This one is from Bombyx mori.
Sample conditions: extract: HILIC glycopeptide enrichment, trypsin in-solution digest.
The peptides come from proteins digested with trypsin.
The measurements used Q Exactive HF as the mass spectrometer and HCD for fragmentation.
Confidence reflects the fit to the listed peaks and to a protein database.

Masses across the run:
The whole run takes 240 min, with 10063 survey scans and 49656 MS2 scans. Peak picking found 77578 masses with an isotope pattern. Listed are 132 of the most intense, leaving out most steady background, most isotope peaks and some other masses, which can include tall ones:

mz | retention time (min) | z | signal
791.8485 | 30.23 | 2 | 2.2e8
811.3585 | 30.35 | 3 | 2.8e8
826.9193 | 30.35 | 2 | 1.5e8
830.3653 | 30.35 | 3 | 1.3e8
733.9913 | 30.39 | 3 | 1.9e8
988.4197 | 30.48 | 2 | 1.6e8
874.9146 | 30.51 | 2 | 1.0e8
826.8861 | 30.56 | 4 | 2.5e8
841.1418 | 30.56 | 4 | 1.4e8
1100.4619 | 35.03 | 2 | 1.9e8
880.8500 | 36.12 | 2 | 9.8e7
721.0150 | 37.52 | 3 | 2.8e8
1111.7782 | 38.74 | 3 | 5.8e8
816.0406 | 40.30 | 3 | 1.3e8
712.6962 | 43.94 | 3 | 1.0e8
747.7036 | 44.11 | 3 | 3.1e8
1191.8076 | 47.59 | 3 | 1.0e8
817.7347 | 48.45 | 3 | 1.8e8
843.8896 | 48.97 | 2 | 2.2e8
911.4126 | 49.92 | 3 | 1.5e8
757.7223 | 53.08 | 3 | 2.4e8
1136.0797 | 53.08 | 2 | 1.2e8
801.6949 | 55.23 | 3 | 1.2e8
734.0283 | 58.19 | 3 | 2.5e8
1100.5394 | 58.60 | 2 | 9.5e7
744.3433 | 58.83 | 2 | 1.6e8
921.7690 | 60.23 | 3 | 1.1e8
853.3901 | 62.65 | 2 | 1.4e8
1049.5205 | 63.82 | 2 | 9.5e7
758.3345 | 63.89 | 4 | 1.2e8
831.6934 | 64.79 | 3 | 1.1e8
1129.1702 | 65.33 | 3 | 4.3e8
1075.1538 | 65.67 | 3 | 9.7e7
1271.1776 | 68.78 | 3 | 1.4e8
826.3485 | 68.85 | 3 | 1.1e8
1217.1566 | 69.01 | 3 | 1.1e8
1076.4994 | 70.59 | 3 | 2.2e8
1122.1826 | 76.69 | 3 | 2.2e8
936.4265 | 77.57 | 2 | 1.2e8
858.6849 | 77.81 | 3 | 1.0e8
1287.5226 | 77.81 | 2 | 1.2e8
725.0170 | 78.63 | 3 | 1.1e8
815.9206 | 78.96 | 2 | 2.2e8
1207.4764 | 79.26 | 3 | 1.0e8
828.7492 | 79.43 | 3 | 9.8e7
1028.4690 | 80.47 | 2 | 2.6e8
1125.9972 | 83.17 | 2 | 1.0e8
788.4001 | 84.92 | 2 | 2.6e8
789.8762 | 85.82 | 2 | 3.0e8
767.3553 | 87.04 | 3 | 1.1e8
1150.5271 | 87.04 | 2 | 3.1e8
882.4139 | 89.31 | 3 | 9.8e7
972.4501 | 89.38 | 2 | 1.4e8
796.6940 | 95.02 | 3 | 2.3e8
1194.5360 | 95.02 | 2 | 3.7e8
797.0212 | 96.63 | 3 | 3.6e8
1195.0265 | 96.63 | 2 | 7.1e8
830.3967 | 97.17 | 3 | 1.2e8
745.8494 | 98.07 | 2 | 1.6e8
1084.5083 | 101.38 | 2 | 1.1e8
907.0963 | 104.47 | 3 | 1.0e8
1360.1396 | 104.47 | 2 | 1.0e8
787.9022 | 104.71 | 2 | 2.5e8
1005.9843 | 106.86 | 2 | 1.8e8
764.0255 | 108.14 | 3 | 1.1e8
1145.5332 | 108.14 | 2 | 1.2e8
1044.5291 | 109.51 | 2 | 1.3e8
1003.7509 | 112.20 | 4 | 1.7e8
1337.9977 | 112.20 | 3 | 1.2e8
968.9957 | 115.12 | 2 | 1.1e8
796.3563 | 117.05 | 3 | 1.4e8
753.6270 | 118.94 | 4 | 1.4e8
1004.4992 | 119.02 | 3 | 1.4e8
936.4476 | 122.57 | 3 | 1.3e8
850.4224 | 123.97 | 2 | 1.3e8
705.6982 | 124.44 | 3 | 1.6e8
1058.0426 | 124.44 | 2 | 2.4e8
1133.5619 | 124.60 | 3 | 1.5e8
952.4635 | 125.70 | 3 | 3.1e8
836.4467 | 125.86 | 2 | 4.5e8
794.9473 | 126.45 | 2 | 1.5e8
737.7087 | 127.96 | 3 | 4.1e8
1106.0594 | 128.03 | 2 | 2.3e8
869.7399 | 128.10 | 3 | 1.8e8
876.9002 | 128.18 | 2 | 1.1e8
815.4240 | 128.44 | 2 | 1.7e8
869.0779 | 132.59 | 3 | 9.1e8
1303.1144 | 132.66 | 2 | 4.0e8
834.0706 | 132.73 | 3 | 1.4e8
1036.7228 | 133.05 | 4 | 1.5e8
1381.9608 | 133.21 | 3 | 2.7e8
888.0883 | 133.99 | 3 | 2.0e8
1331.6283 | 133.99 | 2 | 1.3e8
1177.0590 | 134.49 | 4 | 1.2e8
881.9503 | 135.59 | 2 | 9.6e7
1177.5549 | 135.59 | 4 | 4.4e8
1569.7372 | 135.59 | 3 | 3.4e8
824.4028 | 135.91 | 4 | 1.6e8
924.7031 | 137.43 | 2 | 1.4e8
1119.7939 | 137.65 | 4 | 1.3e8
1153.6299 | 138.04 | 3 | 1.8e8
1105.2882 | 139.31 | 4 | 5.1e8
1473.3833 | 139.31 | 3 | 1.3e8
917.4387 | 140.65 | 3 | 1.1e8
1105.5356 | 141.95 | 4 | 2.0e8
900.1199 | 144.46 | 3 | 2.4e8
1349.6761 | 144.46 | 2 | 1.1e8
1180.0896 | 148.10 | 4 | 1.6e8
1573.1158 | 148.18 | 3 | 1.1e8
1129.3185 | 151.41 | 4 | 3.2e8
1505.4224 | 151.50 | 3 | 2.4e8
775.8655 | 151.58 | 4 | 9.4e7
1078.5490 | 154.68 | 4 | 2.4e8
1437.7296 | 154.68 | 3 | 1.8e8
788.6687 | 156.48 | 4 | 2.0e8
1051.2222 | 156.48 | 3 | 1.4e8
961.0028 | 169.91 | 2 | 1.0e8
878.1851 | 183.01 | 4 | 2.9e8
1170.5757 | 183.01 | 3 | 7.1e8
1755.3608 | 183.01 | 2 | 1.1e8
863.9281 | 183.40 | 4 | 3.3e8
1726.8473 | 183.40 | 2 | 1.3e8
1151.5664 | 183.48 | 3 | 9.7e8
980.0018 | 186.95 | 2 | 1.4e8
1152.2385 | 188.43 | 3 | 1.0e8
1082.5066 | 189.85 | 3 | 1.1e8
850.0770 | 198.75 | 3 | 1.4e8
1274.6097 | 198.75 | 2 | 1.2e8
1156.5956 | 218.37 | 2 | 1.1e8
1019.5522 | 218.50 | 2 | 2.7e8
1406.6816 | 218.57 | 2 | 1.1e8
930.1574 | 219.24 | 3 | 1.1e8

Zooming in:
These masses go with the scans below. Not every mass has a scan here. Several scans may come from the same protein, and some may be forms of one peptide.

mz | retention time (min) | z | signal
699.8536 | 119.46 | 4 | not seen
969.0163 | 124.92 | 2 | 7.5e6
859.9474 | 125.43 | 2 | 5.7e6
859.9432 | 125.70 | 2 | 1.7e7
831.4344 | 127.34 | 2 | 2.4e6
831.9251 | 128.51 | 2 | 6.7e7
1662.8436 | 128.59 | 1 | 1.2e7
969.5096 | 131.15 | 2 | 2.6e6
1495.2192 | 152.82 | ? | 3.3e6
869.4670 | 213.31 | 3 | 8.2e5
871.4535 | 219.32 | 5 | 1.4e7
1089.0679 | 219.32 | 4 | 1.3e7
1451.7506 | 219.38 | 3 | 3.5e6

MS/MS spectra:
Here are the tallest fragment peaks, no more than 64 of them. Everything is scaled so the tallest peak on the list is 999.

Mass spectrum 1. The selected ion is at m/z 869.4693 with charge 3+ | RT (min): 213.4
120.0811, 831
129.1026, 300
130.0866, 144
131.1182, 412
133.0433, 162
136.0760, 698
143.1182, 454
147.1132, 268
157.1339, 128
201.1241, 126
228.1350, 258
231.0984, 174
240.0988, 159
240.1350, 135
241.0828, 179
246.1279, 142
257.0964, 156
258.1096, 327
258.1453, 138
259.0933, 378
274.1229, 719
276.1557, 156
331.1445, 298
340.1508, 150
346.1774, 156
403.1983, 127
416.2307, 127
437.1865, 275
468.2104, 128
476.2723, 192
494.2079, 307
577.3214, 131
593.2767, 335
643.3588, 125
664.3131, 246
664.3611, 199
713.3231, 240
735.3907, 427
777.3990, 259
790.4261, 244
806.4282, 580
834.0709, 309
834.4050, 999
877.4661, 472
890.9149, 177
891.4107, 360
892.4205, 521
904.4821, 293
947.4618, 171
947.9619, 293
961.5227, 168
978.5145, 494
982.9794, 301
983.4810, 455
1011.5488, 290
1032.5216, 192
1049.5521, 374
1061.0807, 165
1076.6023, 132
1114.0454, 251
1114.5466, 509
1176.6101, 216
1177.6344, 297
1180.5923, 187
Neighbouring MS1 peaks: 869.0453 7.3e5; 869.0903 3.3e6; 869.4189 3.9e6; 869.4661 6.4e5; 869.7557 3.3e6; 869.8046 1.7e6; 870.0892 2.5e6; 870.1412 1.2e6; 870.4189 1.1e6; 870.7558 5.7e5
Ion assignments: 416.2307: y3+ +HIF, 643.3588: y6+ +GVA, 790.4261: y7+ +F, 1176.6101: y11+, 904.4821: y17++, 1011.5488: y19++ +TL, 1061.0807: y20++ +V, 259.0933: b2+ +EE, 241.0828: b2-H2O+, 340.1508: b3-H2O+, 468.2104: b4-H2O+, 735.3907: b14-H2O++, 231.0984: a2+, 228.1350: int. GVA, 120.0811: immonium F
Interpretation: EEVQVTLGPQHLVGETVFGVAHIF
Posterior probability: 0.90
Source protein: Small ribosomal subunit protein uS11 (RpS14, Q5UAM9)

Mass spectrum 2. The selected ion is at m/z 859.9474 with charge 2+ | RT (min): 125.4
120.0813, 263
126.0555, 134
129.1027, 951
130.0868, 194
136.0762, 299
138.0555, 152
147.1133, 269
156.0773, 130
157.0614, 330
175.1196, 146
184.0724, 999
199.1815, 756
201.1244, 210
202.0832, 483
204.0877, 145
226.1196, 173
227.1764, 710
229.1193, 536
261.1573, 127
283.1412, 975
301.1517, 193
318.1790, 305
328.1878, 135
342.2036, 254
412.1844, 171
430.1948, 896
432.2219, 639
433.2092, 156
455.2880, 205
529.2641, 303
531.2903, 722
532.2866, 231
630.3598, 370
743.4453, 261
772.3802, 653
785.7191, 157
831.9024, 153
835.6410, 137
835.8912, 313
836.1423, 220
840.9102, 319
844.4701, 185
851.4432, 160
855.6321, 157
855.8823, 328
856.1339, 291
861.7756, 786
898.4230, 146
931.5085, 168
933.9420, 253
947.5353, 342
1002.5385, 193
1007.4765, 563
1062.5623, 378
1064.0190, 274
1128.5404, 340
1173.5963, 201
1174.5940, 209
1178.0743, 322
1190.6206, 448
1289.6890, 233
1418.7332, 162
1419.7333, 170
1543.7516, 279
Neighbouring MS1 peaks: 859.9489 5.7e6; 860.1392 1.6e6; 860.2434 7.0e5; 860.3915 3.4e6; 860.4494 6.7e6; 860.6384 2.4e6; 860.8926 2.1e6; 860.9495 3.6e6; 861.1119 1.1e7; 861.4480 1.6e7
Ion assignments: 147.1133: y1+ +K, 261.1573: y2+ +N, 318.1790: y3+ +G, 432.2219: y4+ +N, 531.2903: y5+ +V, 630.3598: y6+ +V, 743.4453: y7+ +L, 947.5353: y9+ +GF, 1062.5623: y10+ +D, 1190.6206: y11+ +Q, 1289.6890: y12+ +V, 1418.7332: y13+ +E, 202.0832: b2+ +[+57.0215]-GS, 301.1517: b3+ +V, 430.1948: b4+ +E, 529.2641: b5+ +V, 129.1027: y1-H2O+, 130.0868: y1-NH3+, 1173.5963: y11-NH3+, 184.0724: b2-H2O+, 283.1412: b3-H2O+, 412.1844: b4-H2O+, 201.1244: int. VE-CO, 229.1193: int. VE, 328.1878: int. VEV, 433.2092: int. DGFL, 120.0813: immonium F, 1174.5940: y11-NH3+ isotope, 1419.7333: y13+ isotope
Interpretation: [+57.0215]-GSVEVQDGFLVVNGNK
Posterior probability: 0.70
Source protein: Glyceraldehyde-3-phosphate dehydrogenase (BmGAPDH, Q1EPM0), if the peptide is right

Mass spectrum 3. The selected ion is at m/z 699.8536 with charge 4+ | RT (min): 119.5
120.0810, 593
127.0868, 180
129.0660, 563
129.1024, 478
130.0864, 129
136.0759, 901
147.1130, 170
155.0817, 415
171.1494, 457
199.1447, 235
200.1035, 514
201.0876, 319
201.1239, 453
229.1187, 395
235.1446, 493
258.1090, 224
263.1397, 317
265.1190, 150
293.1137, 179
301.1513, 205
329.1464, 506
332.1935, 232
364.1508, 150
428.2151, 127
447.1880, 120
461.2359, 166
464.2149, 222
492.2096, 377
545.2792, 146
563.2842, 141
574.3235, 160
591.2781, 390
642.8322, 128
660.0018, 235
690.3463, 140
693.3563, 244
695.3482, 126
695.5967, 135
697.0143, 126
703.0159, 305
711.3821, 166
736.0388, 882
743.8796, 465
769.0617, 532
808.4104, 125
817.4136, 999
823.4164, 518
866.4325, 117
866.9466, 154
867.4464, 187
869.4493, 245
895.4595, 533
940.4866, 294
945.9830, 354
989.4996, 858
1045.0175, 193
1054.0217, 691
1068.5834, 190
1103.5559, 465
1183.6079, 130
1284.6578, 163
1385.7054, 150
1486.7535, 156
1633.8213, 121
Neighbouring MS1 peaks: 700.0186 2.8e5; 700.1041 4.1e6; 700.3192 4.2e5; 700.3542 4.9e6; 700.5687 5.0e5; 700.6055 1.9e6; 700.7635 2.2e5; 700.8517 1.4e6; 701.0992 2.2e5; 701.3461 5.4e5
Ion assignments: 147.1130: y1+ +K, 332.1935: y4+ +GGA, 461.2359: y5+ +E, 574.3235: y6+ +L, 711.3821: y7+ +H, 869.4493: y9+ +SA, 940.4866: y10+ +A, 1068.5834: y11+ +K, 1183.6079: y12+ +D, 1284.6578: y13+ +T, 642.8322: y13++, 1385.7054: y14+ +T, 693.3563: y14++, 1486.7535: y15+ +T, 743.8796: y15++, 1633.8213: y16+ +F, 817.4136: y16++, 545.2792: y16+++, 866.9466: y17++ +V, 895.4595: y18++ +G, 945.9830: y19++ +T, 989.4996: y20++ +S, 660.0018: y20+++, 1054.0217: y21++ +E, 703.0159: y21+++, 1103.5559: y22++ +V, 736.0388: y22+++, 769.0617: y23+++ +V, 823.4164: y24+++ +Y, 866.4325: y25+++ +E, 129.0660: b2+ +AG, 200.1035: b3+ +A, 329.1464: b4+ +E, 492.2096: b5+ +Y, 591.2781: b6+ +V, 690.3463: b7+ +V, 129.1024: y1-H2O+, 130.0864: y1-NH3+, 201.1239: y2-NH3+, 808.4104: y16-H2O++, 1045.0175: y21-H2O++, 301.1513: a4+, 464.2149: a5+, 563.2842: a6+, 695.3482: precursor-H2O++++, 695.5967: precursor-NH3++++, 171.1494: int. VV-CO, 199.1447: int. VV, 201.0876: int. AE, 229.1187: int. VE, 235.1446: int. YV-CO, 258.1090: int. GAE, 263.1397: int. YV, 265.1190: int. EY-CO, 293.1137: int. EY, 364.1508: int. AEY, 120.0810: immonium F, 136.0759: immonium Y, 867.4464: y17++ isotope
Interpretation: AGAEYVVESTGVFTTTDKASAHLEGGAK
Posterior probability: 0.99
Source protein: Glyceraldehyde-3-phosphate dehydrogenase (BmGAPDH, Q1EPM0)

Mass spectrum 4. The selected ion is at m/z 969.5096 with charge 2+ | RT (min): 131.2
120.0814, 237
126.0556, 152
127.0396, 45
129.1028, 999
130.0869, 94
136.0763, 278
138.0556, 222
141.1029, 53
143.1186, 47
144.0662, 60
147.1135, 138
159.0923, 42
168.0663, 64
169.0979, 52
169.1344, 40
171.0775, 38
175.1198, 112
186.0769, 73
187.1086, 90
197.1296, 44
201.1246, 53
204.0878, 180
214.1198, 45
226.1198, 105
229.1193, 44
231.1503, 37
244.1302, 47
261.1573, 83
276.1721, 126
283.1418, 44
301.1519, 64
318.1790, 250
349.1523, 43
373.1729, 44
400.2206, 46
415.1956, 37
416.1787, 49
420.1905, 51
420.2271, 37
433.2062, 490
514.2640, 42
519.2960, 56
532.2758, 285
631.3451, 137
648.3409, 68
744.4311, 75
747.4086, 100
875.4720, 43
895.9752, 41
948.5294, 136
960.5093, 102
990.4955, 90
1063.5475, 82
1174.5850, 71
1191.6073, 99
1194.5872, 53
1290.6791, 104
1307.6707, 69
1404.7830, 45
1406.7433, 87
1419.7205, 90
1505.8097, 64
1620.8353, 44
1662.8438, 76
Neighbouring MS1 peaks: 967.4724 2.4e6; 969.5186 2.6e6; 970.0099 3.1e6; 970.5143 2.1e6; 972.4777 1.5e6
Ion assignments: 147.1135: y1+ +K, 261.1573: y2+ +N, 318.1790: y3+ +G, 433.2062: y4+ +N[+0.9840], 532.2758: y5+ +V, 631.3451: y6+ +V, 744.4311: y7+ +L, 948.5294: y9+ +GF, 1063.5475: y10+ +D, 1191.6073: y11+ +Q, 1290.6791: y12+ +V, 1419.7205: y13+ +E, 1662.8438: y16+ +GSV, 895.9752: y17++ +K, 276.1721: b2+ +FK, 420.2271: b4+ +GS, 519.2960: b5+ +V, 648.3409: b6+ +E, 747.4086: b7+ +V, 875.4720: b8+ +Q, 990.4955: b9+ +D, 1194.5872: b11+ +GF, 1307.6707: b12+ +L, 1406.7433: b13+ +V, 1505.8097: b14+ +V, 1620.8353: b15+ +N[+0.9840], 129.1028: y1-H2O+, 130.0869: y1-NH3+, 244.1302: y2-NH3+, 301.1519: y3-NH3+, 415.1956: y4-H2O+, 416.1787: y4-NH3+, 1174.5850: y11-NH3+, 960.5093: precursor-H2O++, 169.0979: int. SV-H2O, 187.1086: int. SV, 201.1246: int. VE-CO, 229.1193: int. VE, 373.1729: int. GSVE, 120.0814: immonium F
Interpretation: FKGSVEVQDGFLVVN[+0.9840]GNK
Posterior probability: 0.99
Source protein: Glyceraldehyde-3-phosphate dehydrogenase (BmGAPDH, Q1EPM0)

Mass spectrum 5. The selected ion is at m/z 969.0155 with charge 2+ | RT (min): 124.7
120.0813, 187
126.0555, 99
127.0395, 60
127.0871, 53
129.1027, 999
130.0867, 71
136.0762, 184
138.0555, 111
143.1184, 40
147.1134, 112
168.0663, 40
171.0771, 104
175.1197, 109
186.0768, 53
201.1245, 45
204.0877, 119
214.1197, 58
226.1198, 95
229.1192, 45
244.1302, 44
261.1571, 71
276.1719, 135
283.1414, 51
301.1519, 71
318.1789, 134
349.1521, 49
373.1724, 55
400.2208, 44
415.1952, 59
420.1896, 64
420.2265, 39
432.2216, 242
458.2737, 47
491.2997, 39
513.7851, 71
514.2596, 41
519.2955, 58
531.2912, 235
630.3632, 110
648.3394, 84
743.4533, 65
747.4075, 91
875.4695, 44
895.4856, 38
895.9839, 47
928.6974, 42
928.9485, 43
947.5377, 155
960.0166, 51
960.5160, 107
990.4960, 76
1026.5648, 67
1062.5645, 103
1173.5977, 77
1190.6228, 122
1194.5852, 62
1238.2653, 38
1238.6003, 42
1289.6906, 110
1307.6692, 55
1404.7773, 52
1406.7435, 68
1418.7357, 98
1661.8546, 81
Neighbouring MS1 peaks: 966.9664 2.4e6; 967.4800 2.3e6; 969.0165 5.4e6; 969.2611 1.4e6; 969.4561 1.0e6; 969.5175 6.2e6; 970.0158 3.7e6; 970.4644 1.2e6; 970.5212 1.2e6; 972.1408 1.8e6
Relative to scan 4, this peptide measures about 0.99 Da lighter. Shared peaks include that scan's b8+, b9+, b11+, b12+, b13+, y1+, y2+ and y3+. Moved by the same mass: scan 4's y4+ to 432.2216, y5+ to 531.2912, y6+ to 630.3632, y9+ to 947.5377, y10+ to 1062.5645.
Ion assignments: 147.1134: y1+ +K, 261.1571: y2+ +N, 318.1789: y3+ +G, 432.2216: y4+ +N, 531.2912: y5+ +V, 630.3632: y6+ +V, 947.5377: y9+ +GFL, 1062.5645: y10+ +D, 1190.6228: y11+ +Q, 1289.6906: y12+ +V, 1418.7357: y13+ +E, 1661.8546: y16+ +GSV, 895.4856: y17++ +K, 276.1719: b2+ +FK, 420.2265: b4+ +GS, 519.2955: b5+ +V, 648.3394: b6+ +E, 747.4075: b7+ +V, 875.4695: b8+ +Q, 990.4960: b9+ +D, 1194.5852: b11+ +GF, 1307.6692: b12+ +L, 1406.7435: b13+ +V, 129.1027: y1-H2O+, 130.0867: y1-NH3+, 244.1302: y2-NH3+, 301.1519: y3-NH3+, 415.1952: y4-NH3+, 514.2596: y5-NH3+, 1173.5977: y11-NH3+, 491.2997: a5+, 960.0166: precursor-H2O++, 201.1245: int. VE-CO, 214.1197: int. VN, 229.1192: int. VE, 373.1724: int. GSVE, 120.0813: immonium F, 895.9839: y17++ isotope, 960.5160: precursor-H2O++ isotope
Interpretation: FKGSVEVQDGFLVVNGNK
Posterior probability: 0.99
Source protein: Glyceraldehyde-3-phosphate dehydrogenase (BmGAPDH, Q1EPM0)

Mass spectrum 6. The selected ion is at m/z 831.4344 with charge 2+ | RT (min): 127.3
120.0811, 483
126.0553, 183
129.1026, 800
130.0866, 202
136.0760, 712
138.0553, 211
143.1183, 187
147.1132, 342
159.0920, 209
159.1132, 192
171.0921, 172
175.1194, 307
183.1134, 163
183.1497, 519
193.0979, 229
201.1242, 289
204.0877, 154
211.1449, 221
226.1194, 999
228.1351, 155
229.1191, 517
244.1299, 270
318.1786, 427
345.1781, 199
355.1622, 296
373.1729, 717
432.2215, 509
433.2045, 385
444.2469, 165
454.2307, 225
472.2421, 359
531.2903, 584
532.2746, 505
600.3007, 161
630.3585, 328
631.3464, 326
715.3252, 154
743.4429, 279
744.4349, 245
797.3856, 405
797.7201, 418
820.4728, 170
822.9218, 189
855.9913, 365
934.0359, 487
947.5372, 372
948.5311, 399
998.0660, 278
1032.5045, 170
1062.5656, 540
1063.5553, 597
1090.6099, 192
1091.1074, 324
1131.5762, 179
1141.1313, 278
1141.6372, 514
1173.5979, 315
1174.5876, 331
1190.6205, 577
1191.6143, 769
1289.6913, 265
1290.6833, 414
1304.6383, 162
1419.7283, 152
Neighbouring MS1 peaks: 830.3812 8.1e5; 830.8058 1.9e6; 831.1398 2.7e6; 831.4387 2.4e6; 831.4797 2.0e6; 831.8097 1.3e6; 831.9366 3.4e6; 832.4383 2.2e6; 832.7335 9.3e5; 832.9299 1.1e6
Relative to scan 5, this peptide measures about 275.16 Da lighter. The peaks in common include that scan's y3+, y4+, y5+, y6+, y9+, y10+, y11+ and y12+. Moved by the same mass: that scan's b5+ to 244.1299 (b3+ here), b6+ to 373.1729 (b4+ here), b7+ to 472.2421 (b5+ here), b8+ to 600.3007 (b6+ here), b9+ to 715.3252 (b7+ here).
Ion assignments: 147.1132: y1+ +K, 318.1786: y3+ +GN, 432.2215: y4+ +N, 531.2903: y5+ +V, 630.3585: y6+ +V, 743.4429: y7+ +L, 947.5372: y9+ +GF, 1062.5656: y10+ +D, 1190.6205: y11+ +Q, 1289.6913: y12+ +V, 244.1299: b3+ +GSV, 373.1729: b4+ +E, 472.2421: b5+ +V, 600.3007: b6+ +Q, 715.3252: b7+ +D, 1032.5045: b10+ +GFL, 1131.5762: b11+ +V, 129.1026: y1-H2O+, 130.0866: y1-NH3+, 1173.5979: y11-NH3+, 226.1194: b3-H2O+, 355.1622: b4-H2O+, 454.2307: b5-H2O+, 345.1781: a4+, 444.2469: a5+, 822.9218: precursor-NH3++, 201.1242: int. VE-CO, 228.1351: int. VQ, 229.1191: int. VE, 120.0811: immonium F, 1191.6143: y11+ isotope, 1290.6833: y12+ isotope
Interpretation: GSVEVQDGFLVVNGNK
Posterior probability: 0.99
Source protein: Glyceraldehyde-3-phosphate dehydrogenase (BmGAPDH, Q1EPM0)

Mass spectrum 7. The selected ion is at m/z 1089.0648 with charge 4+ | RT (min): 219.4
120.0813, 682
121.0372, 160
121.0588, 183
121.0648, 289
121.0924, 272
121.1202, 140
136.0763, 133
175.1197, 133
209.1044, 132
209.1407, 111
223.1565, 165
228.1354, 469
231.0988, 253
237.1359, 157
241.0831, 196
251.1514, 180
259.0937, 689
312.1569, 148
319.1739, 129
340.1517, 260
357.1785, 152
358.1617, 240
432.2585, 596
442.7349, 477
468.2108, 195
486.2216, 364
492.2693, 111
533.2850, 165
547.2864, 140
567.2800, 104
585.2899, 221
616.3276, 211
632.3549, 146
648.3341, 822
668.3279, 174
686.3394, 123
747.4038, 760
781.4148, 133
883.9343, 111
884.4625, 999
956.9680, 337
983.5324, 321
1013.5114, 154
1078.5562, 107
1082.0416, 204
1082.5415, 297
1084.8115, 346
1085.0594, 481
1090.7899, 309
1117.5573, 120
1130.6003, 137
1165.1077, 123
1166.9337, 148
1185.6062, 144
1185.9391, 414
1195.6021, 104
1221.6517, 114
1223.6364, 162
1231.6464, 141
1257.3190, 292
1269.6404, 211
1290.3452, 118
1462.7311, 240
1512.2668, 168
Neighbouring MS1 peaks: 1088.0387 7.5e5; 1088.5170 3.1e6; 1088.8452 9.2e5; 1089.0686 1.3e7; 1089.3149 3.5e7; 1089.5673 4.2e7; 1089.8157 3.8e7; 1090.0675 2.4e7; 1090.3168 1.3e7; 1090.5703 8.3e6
Ion assignments: 175.1197: y1+ +R, 319.1739: y3+ +SG, 432.2585: y4+ +L, 547.2864: y5+ +D, 648.3341: y6+ +T, 747.4038: y7+ +V, 884.4625: y8+ +H, 442.7349: y8++, 983.5324: y9+ +V, 492.2693: y9++, 1130.6003: y10+ +F, 1231.6464: y11+ +T, 616.3276: y11++, 956.9680: y17++, 1013.5114: y18++ +I, 1082.0416: y19++ +H, 1117.5573: y20++ +A, 1195.6021: y22++ +GV, 1185.6062: y33+++, 259.0937: b2+ +EE, 358.1617: b3+ +V, 486.2216: b4+ +Q, 585.2899: b5+ +V, 686.3394: b6+ +T, 1269.6404: b35+++, 241.0831: b2-H2O+, 340.1517: b3-H2O+, 468.2108: b4-H2O+, 567.2800: b5-H2O+, 668.3279: b6-H2O+, 781.4148: b7-H2O+, 231.0988: a2+, 1084.8115: precursor-NH3++++, 209.1044: int. AH, 209.1407: int. VH-CO, 223.1565: int. HL-CO, 228.1354: int. VQ, 237.1359: int. VH, 251.1514: int. HL, 357.1785: int. EVQ, 632.3549: int. PQHLVG, 120.0813: immonium F, 1082.5415: y19++ isotope, 1085.0594: precursor-NH3++++ isotope, 1185.9391: y33+++ isotope
Interpretation: EEVQVTLGPQHLVGETVFGVAHIFASFNDTFVHVTDLSGR
Posterior probability: 0.99
Source protein: Small ribosomal subunit protein uS11 (RpS14, Q5UAM9)

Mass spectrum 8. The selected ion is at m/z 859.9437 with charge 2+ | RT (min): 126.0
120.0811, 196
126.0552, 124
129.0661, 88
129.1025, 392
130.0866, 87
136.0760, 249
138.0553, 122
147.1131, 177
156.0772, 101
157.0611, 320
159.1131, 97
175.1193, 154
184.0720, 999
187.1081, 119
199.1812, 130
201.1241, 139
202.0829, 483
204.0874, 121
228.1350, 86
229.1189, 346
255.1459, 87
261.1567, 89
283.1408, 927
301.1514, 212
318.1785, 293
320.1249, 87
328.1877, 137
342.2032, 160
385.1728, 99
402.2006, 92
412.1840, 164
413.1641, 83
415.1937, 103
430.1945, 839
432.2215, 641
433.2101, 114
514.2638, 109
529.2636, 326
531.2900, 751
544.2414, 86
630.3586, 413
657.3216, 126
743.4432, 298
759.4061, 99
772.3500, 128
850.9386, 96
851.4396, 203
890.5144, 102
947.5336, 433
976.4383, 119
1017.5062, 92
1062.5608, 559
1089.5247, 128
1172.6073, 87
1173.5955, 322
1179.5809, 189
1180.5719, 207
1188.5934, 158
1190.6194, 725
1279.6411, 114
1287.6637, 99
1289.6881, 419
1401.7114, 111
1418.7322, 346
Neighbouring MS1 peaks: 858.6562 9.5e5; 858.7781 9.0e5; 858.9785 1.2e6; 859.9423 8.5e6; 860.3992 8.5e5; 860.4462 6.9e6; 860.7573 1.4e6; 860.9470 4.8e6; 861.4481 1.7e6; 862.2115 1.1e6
Against scan 6, this peptide measures about 57.02 Da heavier. Shared peaks include scan 6's y4+, y5+, y6+, y7+, y9+, y10+, y11+ and y12+. Shifted by that mass: that scan's b3+ to 301.1514, b4+ to 430.1945, b5+ to 529.2636, b6+ to 657.3216, b7+ to 772.3500.
Ion assignments: 147.1131: y1+ +K, 261.1567: y2+ +N, 318.1785: y3+ +G, 432.2215: y4+ +N, 531.2900: y5+ +V, 630.3586: y6+ +V, 743.4432: y7+ +L, 890.5144: y8+ +F, 947.5336: y9+ +G, 1062.5608: y10+ +D, 1190.6194: y11+ +Q, 1289.6881: y12+ +V, 1418.7322: y13+ +E, 759.4061: y14++ +V, 202.0829: b2+ +[+57.0215]-GS, 301.1514: b3+ +V, 430.1945: b4+ +E, 529.2636: b5+ +V, 657.3216: b6+ +Q, 772.3500: b7+ +D, 976.4383: b9+ +GF, 1089.5247: b10+ +L, 1188.5934: b11+ +V, 1287.6637: b12+ +V, 1401.7114: b13+ +N, 129.1025: y1-H2O+, 130.0866: y1-NH3+, 415.1937: y4-NH3+, 514.2638: y5-NH3+, 1172.6073: y11-H2O+, 1173.5955: y11-NH3+, 184.0720: b2-H2O+, 283.1408: b3-H2O+, 412.1840: b4-H2O+, 402.2006: a4+, 850.9386: precursor-H2O++, 159.1131: int. SV-CO, 187.1081: int. SV, 201.1241: int. VE-CO, 228.1350: int. VQ, 229.1189: int. VE, 320.1249: int. DGF, 328.1877: int. VEV, 433.2101: int. DGFL, 120.0811: immonium F
Interpretation: [+57.0215]-GSVEVQDGFLVVNGNK
Posterior probability: 0.50
Source protein: Glyceraldehyde-3-phosphate dehydrogenase (BmGAPDH, Q1EPM0), if the peptide is right

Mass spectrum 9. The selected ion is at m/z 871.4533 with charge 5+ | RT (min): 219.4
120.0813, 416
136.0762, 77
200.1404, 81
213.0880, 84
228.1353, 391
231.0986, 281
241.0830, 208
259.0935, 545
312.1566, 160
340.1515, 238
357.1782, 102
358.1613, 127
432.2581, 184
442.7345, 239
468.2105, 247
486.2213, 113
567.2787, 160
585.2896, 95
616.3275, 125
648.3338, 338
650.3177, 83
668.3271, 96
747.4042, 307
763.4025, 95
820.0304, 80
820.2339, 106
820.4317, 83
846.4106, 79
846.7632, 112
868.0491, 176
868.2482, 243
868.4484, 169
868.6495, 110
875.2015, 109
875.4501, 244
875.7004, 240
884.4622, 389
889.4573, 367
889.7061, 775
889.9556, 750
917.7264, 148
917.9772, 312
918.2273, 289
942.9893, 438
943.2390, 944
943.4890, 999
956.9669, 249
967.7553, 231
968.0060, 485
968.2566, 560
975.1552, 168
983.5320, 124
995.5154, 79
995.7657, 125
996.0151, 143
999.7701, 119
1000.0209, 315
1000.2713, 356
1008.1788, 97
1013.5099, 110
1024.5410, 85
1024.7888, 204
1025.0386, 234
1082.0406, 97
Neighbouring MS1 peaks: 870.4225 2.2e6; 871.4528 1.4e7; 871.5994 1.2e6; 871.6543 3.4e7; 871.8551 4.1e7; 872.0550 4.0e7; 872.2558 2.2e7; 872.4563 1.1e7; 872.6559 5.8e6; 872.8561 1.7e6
Same neutral mass as scan 7, in a different charge state and at about the same time. The peaks in common include scan 7's y7+, y8+, y8++, y9+, y11++, y17++, y18++ and y19++.
Ion assignments: 432.2581: y4+, 648.3338: y6+ +TD, 747.4042: y7+ +V, 884.4622: y8+ +H, 442.7345: y8++, 983.5320: y9+ +V, 616.3275: y11++ +TF, 956.9669: y17++, 1013.5099: y18++ +I, 1082.0406: y19++ +H, 975.1552: y27+++, 1008.1788: y28+++ +V, 259.0935: b2+ +EE, 358.1613: b3+ +V, 486.2213: b4+ +Q, 585.2896: b5+ +V, 241.0830: b2-H2O+, 340.1515: b3-H2O+, 468.2105: b4-H2O+, 567.2787: b5-H2O+, 668.3271: b6-H2O+, 231.0986: a2+, 868.0491: precursor-NH3^5, 228.1353: int. GVA, 357.1782: int. EVQ, 120.0813: immonium F, 868.2482: precursor-NH3^5 isotope, 868.4484: precursor-NH3^5 2nd isotope, 868.6495: precursor-NH3^5 3rd isotope
Interpretation: EEVQVTLGPQHLVGETVFGVAHIFASFNDTFVHVTDLSGR
Posterior probability: 0.90
Source protein: Small ribosomal subunit protein uS11 (RpS14, Q5UAM9)

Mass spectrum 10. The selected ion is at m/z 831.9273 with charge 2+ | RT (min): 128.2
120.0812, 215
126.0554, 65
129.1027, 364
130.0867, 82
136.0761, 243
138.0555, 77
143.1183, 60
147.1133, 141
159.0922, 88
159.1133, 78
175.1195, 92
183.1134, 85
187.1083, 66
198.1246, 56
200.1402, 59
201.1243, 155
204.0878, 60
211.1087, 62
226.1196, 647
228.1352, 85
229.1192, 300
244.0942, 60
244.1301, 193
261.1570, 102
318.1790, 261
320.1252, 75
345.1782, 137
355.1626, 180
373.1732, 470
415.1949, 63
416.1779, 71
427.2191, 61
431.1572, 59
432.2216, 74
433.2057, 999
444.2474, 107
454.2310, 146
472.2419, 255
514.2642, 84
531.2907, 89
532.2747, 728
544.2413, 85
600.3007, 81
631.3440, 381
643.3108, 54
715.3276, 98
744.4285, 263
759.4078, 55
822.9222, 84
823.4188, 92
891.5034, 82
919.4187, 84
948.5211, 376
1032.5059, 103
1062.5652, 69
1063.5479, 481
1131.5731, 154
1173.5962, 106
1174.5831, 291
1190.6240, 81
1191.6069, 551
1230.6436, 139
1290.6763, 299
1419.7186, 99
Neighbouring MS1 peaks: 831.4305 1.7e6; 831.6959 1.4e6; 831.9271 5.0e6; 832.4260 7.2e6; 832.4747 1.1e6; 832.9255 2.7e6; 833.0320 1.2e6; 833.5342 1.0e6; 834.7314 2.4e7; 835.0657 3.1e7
Compared with scan 6, this peptide measures about 0.99 Da heavier. Shared peaks include scan 6's b4+, b5+, b6+, b7+, b10+, b11+, y1+ and y3+. Moved by the same mass: scan 6's y4+ to 433.2057, y5+ to 532.2747, y6+ to 631.3440, y7+ to 744.4285, y9+ to 948.5211.
Ion assignments: 147.1133: y1+ +K, 261.1570: y2+ +N, 318.1790: y3+ +G, 433.2057: y4+ +N[+0.9840], 532.2747: y5+ +V, 631.3440: y6+ +V, 744.4285: y7+ +L, 891.5034: y8+ +F, 948.5211: y9+ +G, 1063.5479: y10+ +D, 1191.6069: y11+ +Q, 1290.6763: y12+ +V, 1419.7186: y13+ +E, 244.1301: b3+ +GSV, 373.1732: b4+ +E, 472.2419: b5+ +V, 600.3007: b6+ +Q, 715.3276: b7+ +D, 919.4187: b9+ +GF, 1032.5059: b10+ +L, 1131.5731: b11+ +V, 1230.6436: b12+ +V, 129.1027: y1-H2O+, 130.0867: y1-NH3+, 415.1949: y4-H2O+, 416.1779: y4-NH3+, 1173.5962: y11-H2O+, 1174.5831: y11-NH3+, 226.1196: b3-H2O+, 355.1626: b4-H2O+, 454.2310: b5-H2O+, 345.1782: a4+, 444.2474: a5+, 822.9222: precursor-H2O++, 823.4188: precursor-NH3++, 159.1133: int. SV-CO, 187.1083: int. SV, 200.1402: int. VQ-CO, 201.1243: int. VE-CO, 211.1087: int. VE-H2O, 228.1352: int. VQ, 229.1192: int. VE, 244.0942: int. QD, 320.1252: int. DGF, 120.0812: immonium F
Interpretation: GSVEVQDGFLVVN[+0.9840]GNK
Posterior probability: 0.99
Source protein: Glyceraldehyde-3-phosphate dehydrogenase (BmGAPDH, Q1EPM0)

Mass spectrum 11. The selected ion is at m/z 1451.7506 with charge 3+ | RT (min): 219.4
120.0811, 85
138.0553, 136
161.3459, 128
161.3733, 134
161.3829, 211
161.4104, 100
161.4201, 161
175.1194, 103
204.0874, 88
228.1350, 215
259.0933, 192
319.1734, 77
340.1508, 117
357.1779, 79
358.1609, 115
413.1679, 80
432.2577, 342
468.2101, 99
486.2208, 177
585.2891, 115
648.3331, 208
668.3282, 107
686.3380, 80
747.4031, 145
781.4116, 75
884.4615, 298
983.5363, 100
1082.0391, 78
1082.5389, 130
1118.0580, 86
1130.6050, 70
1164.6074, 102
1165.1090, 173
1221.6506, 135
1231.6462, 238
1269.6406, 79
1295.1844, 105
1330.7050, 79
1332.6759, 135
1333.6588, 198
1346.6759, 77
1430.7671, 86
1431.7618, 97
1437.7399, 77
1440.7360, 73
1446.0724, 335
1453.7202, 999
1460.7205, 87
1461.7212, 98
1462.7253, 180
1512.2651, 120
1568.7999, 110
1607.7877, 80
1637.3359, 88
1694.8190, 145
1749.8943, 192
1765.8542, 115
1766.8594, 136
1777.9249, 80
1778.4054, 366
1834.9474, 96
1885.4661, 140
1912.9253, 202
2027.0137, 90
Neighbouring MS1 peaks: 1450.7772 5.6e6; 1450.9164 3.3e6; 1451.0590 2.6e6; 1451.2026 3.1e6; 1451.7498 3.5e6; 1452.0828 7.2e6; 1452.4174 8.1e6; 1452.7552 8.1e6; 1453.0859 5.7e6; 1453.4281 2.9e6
Same neutral mass as scan 7, in a different charge state and at about the same time. Shared peaks include scan 7's y4+, y6+, y7+, y8+, y9+, y10+, y11+ and y19++.
Ion assignments: 175.1194: y1+ +R, 319.1734: y3+ +SG, 432.2577: y4+ +L, 648.3331: y6+ +TD, 747.4031: y7+ +V, 884.4615: y8+ +H, 983.5363: y9+ +V, 1130.6050: y10+ +F, 1231.6462: y11+ +T, 1346.6759: y12+ +D, 1460.7205: y13+ +N, 1607.7877: y14+ +F, 1694.8190: y15+ +S, 1765.8542: y16+ +A, 1912.9253: y17+ +F, 1082.0391: y19++ +HI, 259.0933: b2+ +EE, 358.1609: b3+ +V, 486.2208: b4+ +Q, 585.2891: b5+ +V, 686.3380: b6+ +T, 1430.7671: b13+, 1164.6074: b22++, 1453.7202: y27-NH3++, 340.1508: b3-H2O+, 468.2101: b4-H2O+, 668.3282: b6-H2O+, 781.4116: b7-H2O+, 1446.0724: precursor-NH3+++, 228.1350: int. VQ, 357.1779: int. EVQ, 120.0811: immonium F, 1082.5389: y19++ isotope, 1165.1090: b22++ isotope, 1431.7618: b13+ isotope, 1461.7212: y13+ isotope, 1766.8594: y16+ isotope
Interpretation: EEVQVTLGPQHLVGETVFGVAHIFASFNDTFVHVTDLSGR
Posterior probability: 0.99
Source protein: Small ribosomal subunit protein uS11 (RpS14, Q5UAM9)

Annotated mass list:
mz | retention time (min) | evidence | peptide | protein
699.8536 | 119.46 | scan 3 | AGAEYVVESTGVFTTTDKASAHLEGGAK | BmGAPDH
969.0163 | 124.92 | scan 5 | FKGSVEVQDGFLVVNGNK | BmGAPDH
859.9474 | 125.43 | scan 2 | [+57.0215]-GSVEVQDGFLVVNGNK (uncertain) | BmGAPDH, if the peptide is right
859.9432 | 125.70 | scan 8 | [+57.0215]-GSVEVQDGFLVVNGNK (uncertain) | BmGAPDH, if the peptide is right
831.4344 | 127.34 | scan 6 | GSVEVQDGFLVVNGNK | BmGAPDH
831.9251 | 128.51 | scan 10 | GSVEVQDGFLVVN[+0.9840]GNK | BmGAPDH
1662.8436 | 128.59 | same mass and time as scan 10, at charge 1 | GSVEVQDGFLVVN[+0.9840]GNK | BmGAPDH
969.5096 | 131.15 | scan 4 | FKGSVEVQDGFLVVN[+0.9840]GNK | BmGAPDH
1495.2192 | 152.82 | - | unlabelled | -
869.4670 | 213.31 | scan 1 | EEVQVTLGPQHLVGETVFGVAHIF | RpS14
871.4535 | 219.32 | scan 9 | EEVQVTLGPQHLVGETVFGVAHIFASFNDTFVHVTDLSGR | RpS14
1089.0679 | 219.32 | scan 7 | EEVQVTLGPQHLVGETVFGVAHIFASFNDTFVHVTDLSGR | RpS14
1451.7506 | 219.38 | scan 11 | EEVQVTLGPQHLVGETVFGVAHIFASFNDTFVHVTDLSGR | RpS14

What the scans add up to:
- Scans 1, 7, 9 and 11: 2 peptides of Small ribosomal subunit protein uS11 (RpS14, Q5UAM9). These scans cover residues 11-50 of its 151 residues.
- Scans 3, 4, 5, 6 and 10: 3 peptides of Glyceraldehyde-3-phosphate dehydrogenase (BmGAPDH, Q1EPM0). These scans cover residues 53-70 and 87-114 of its 332 residues. Scans 2 and 8 may belong here too.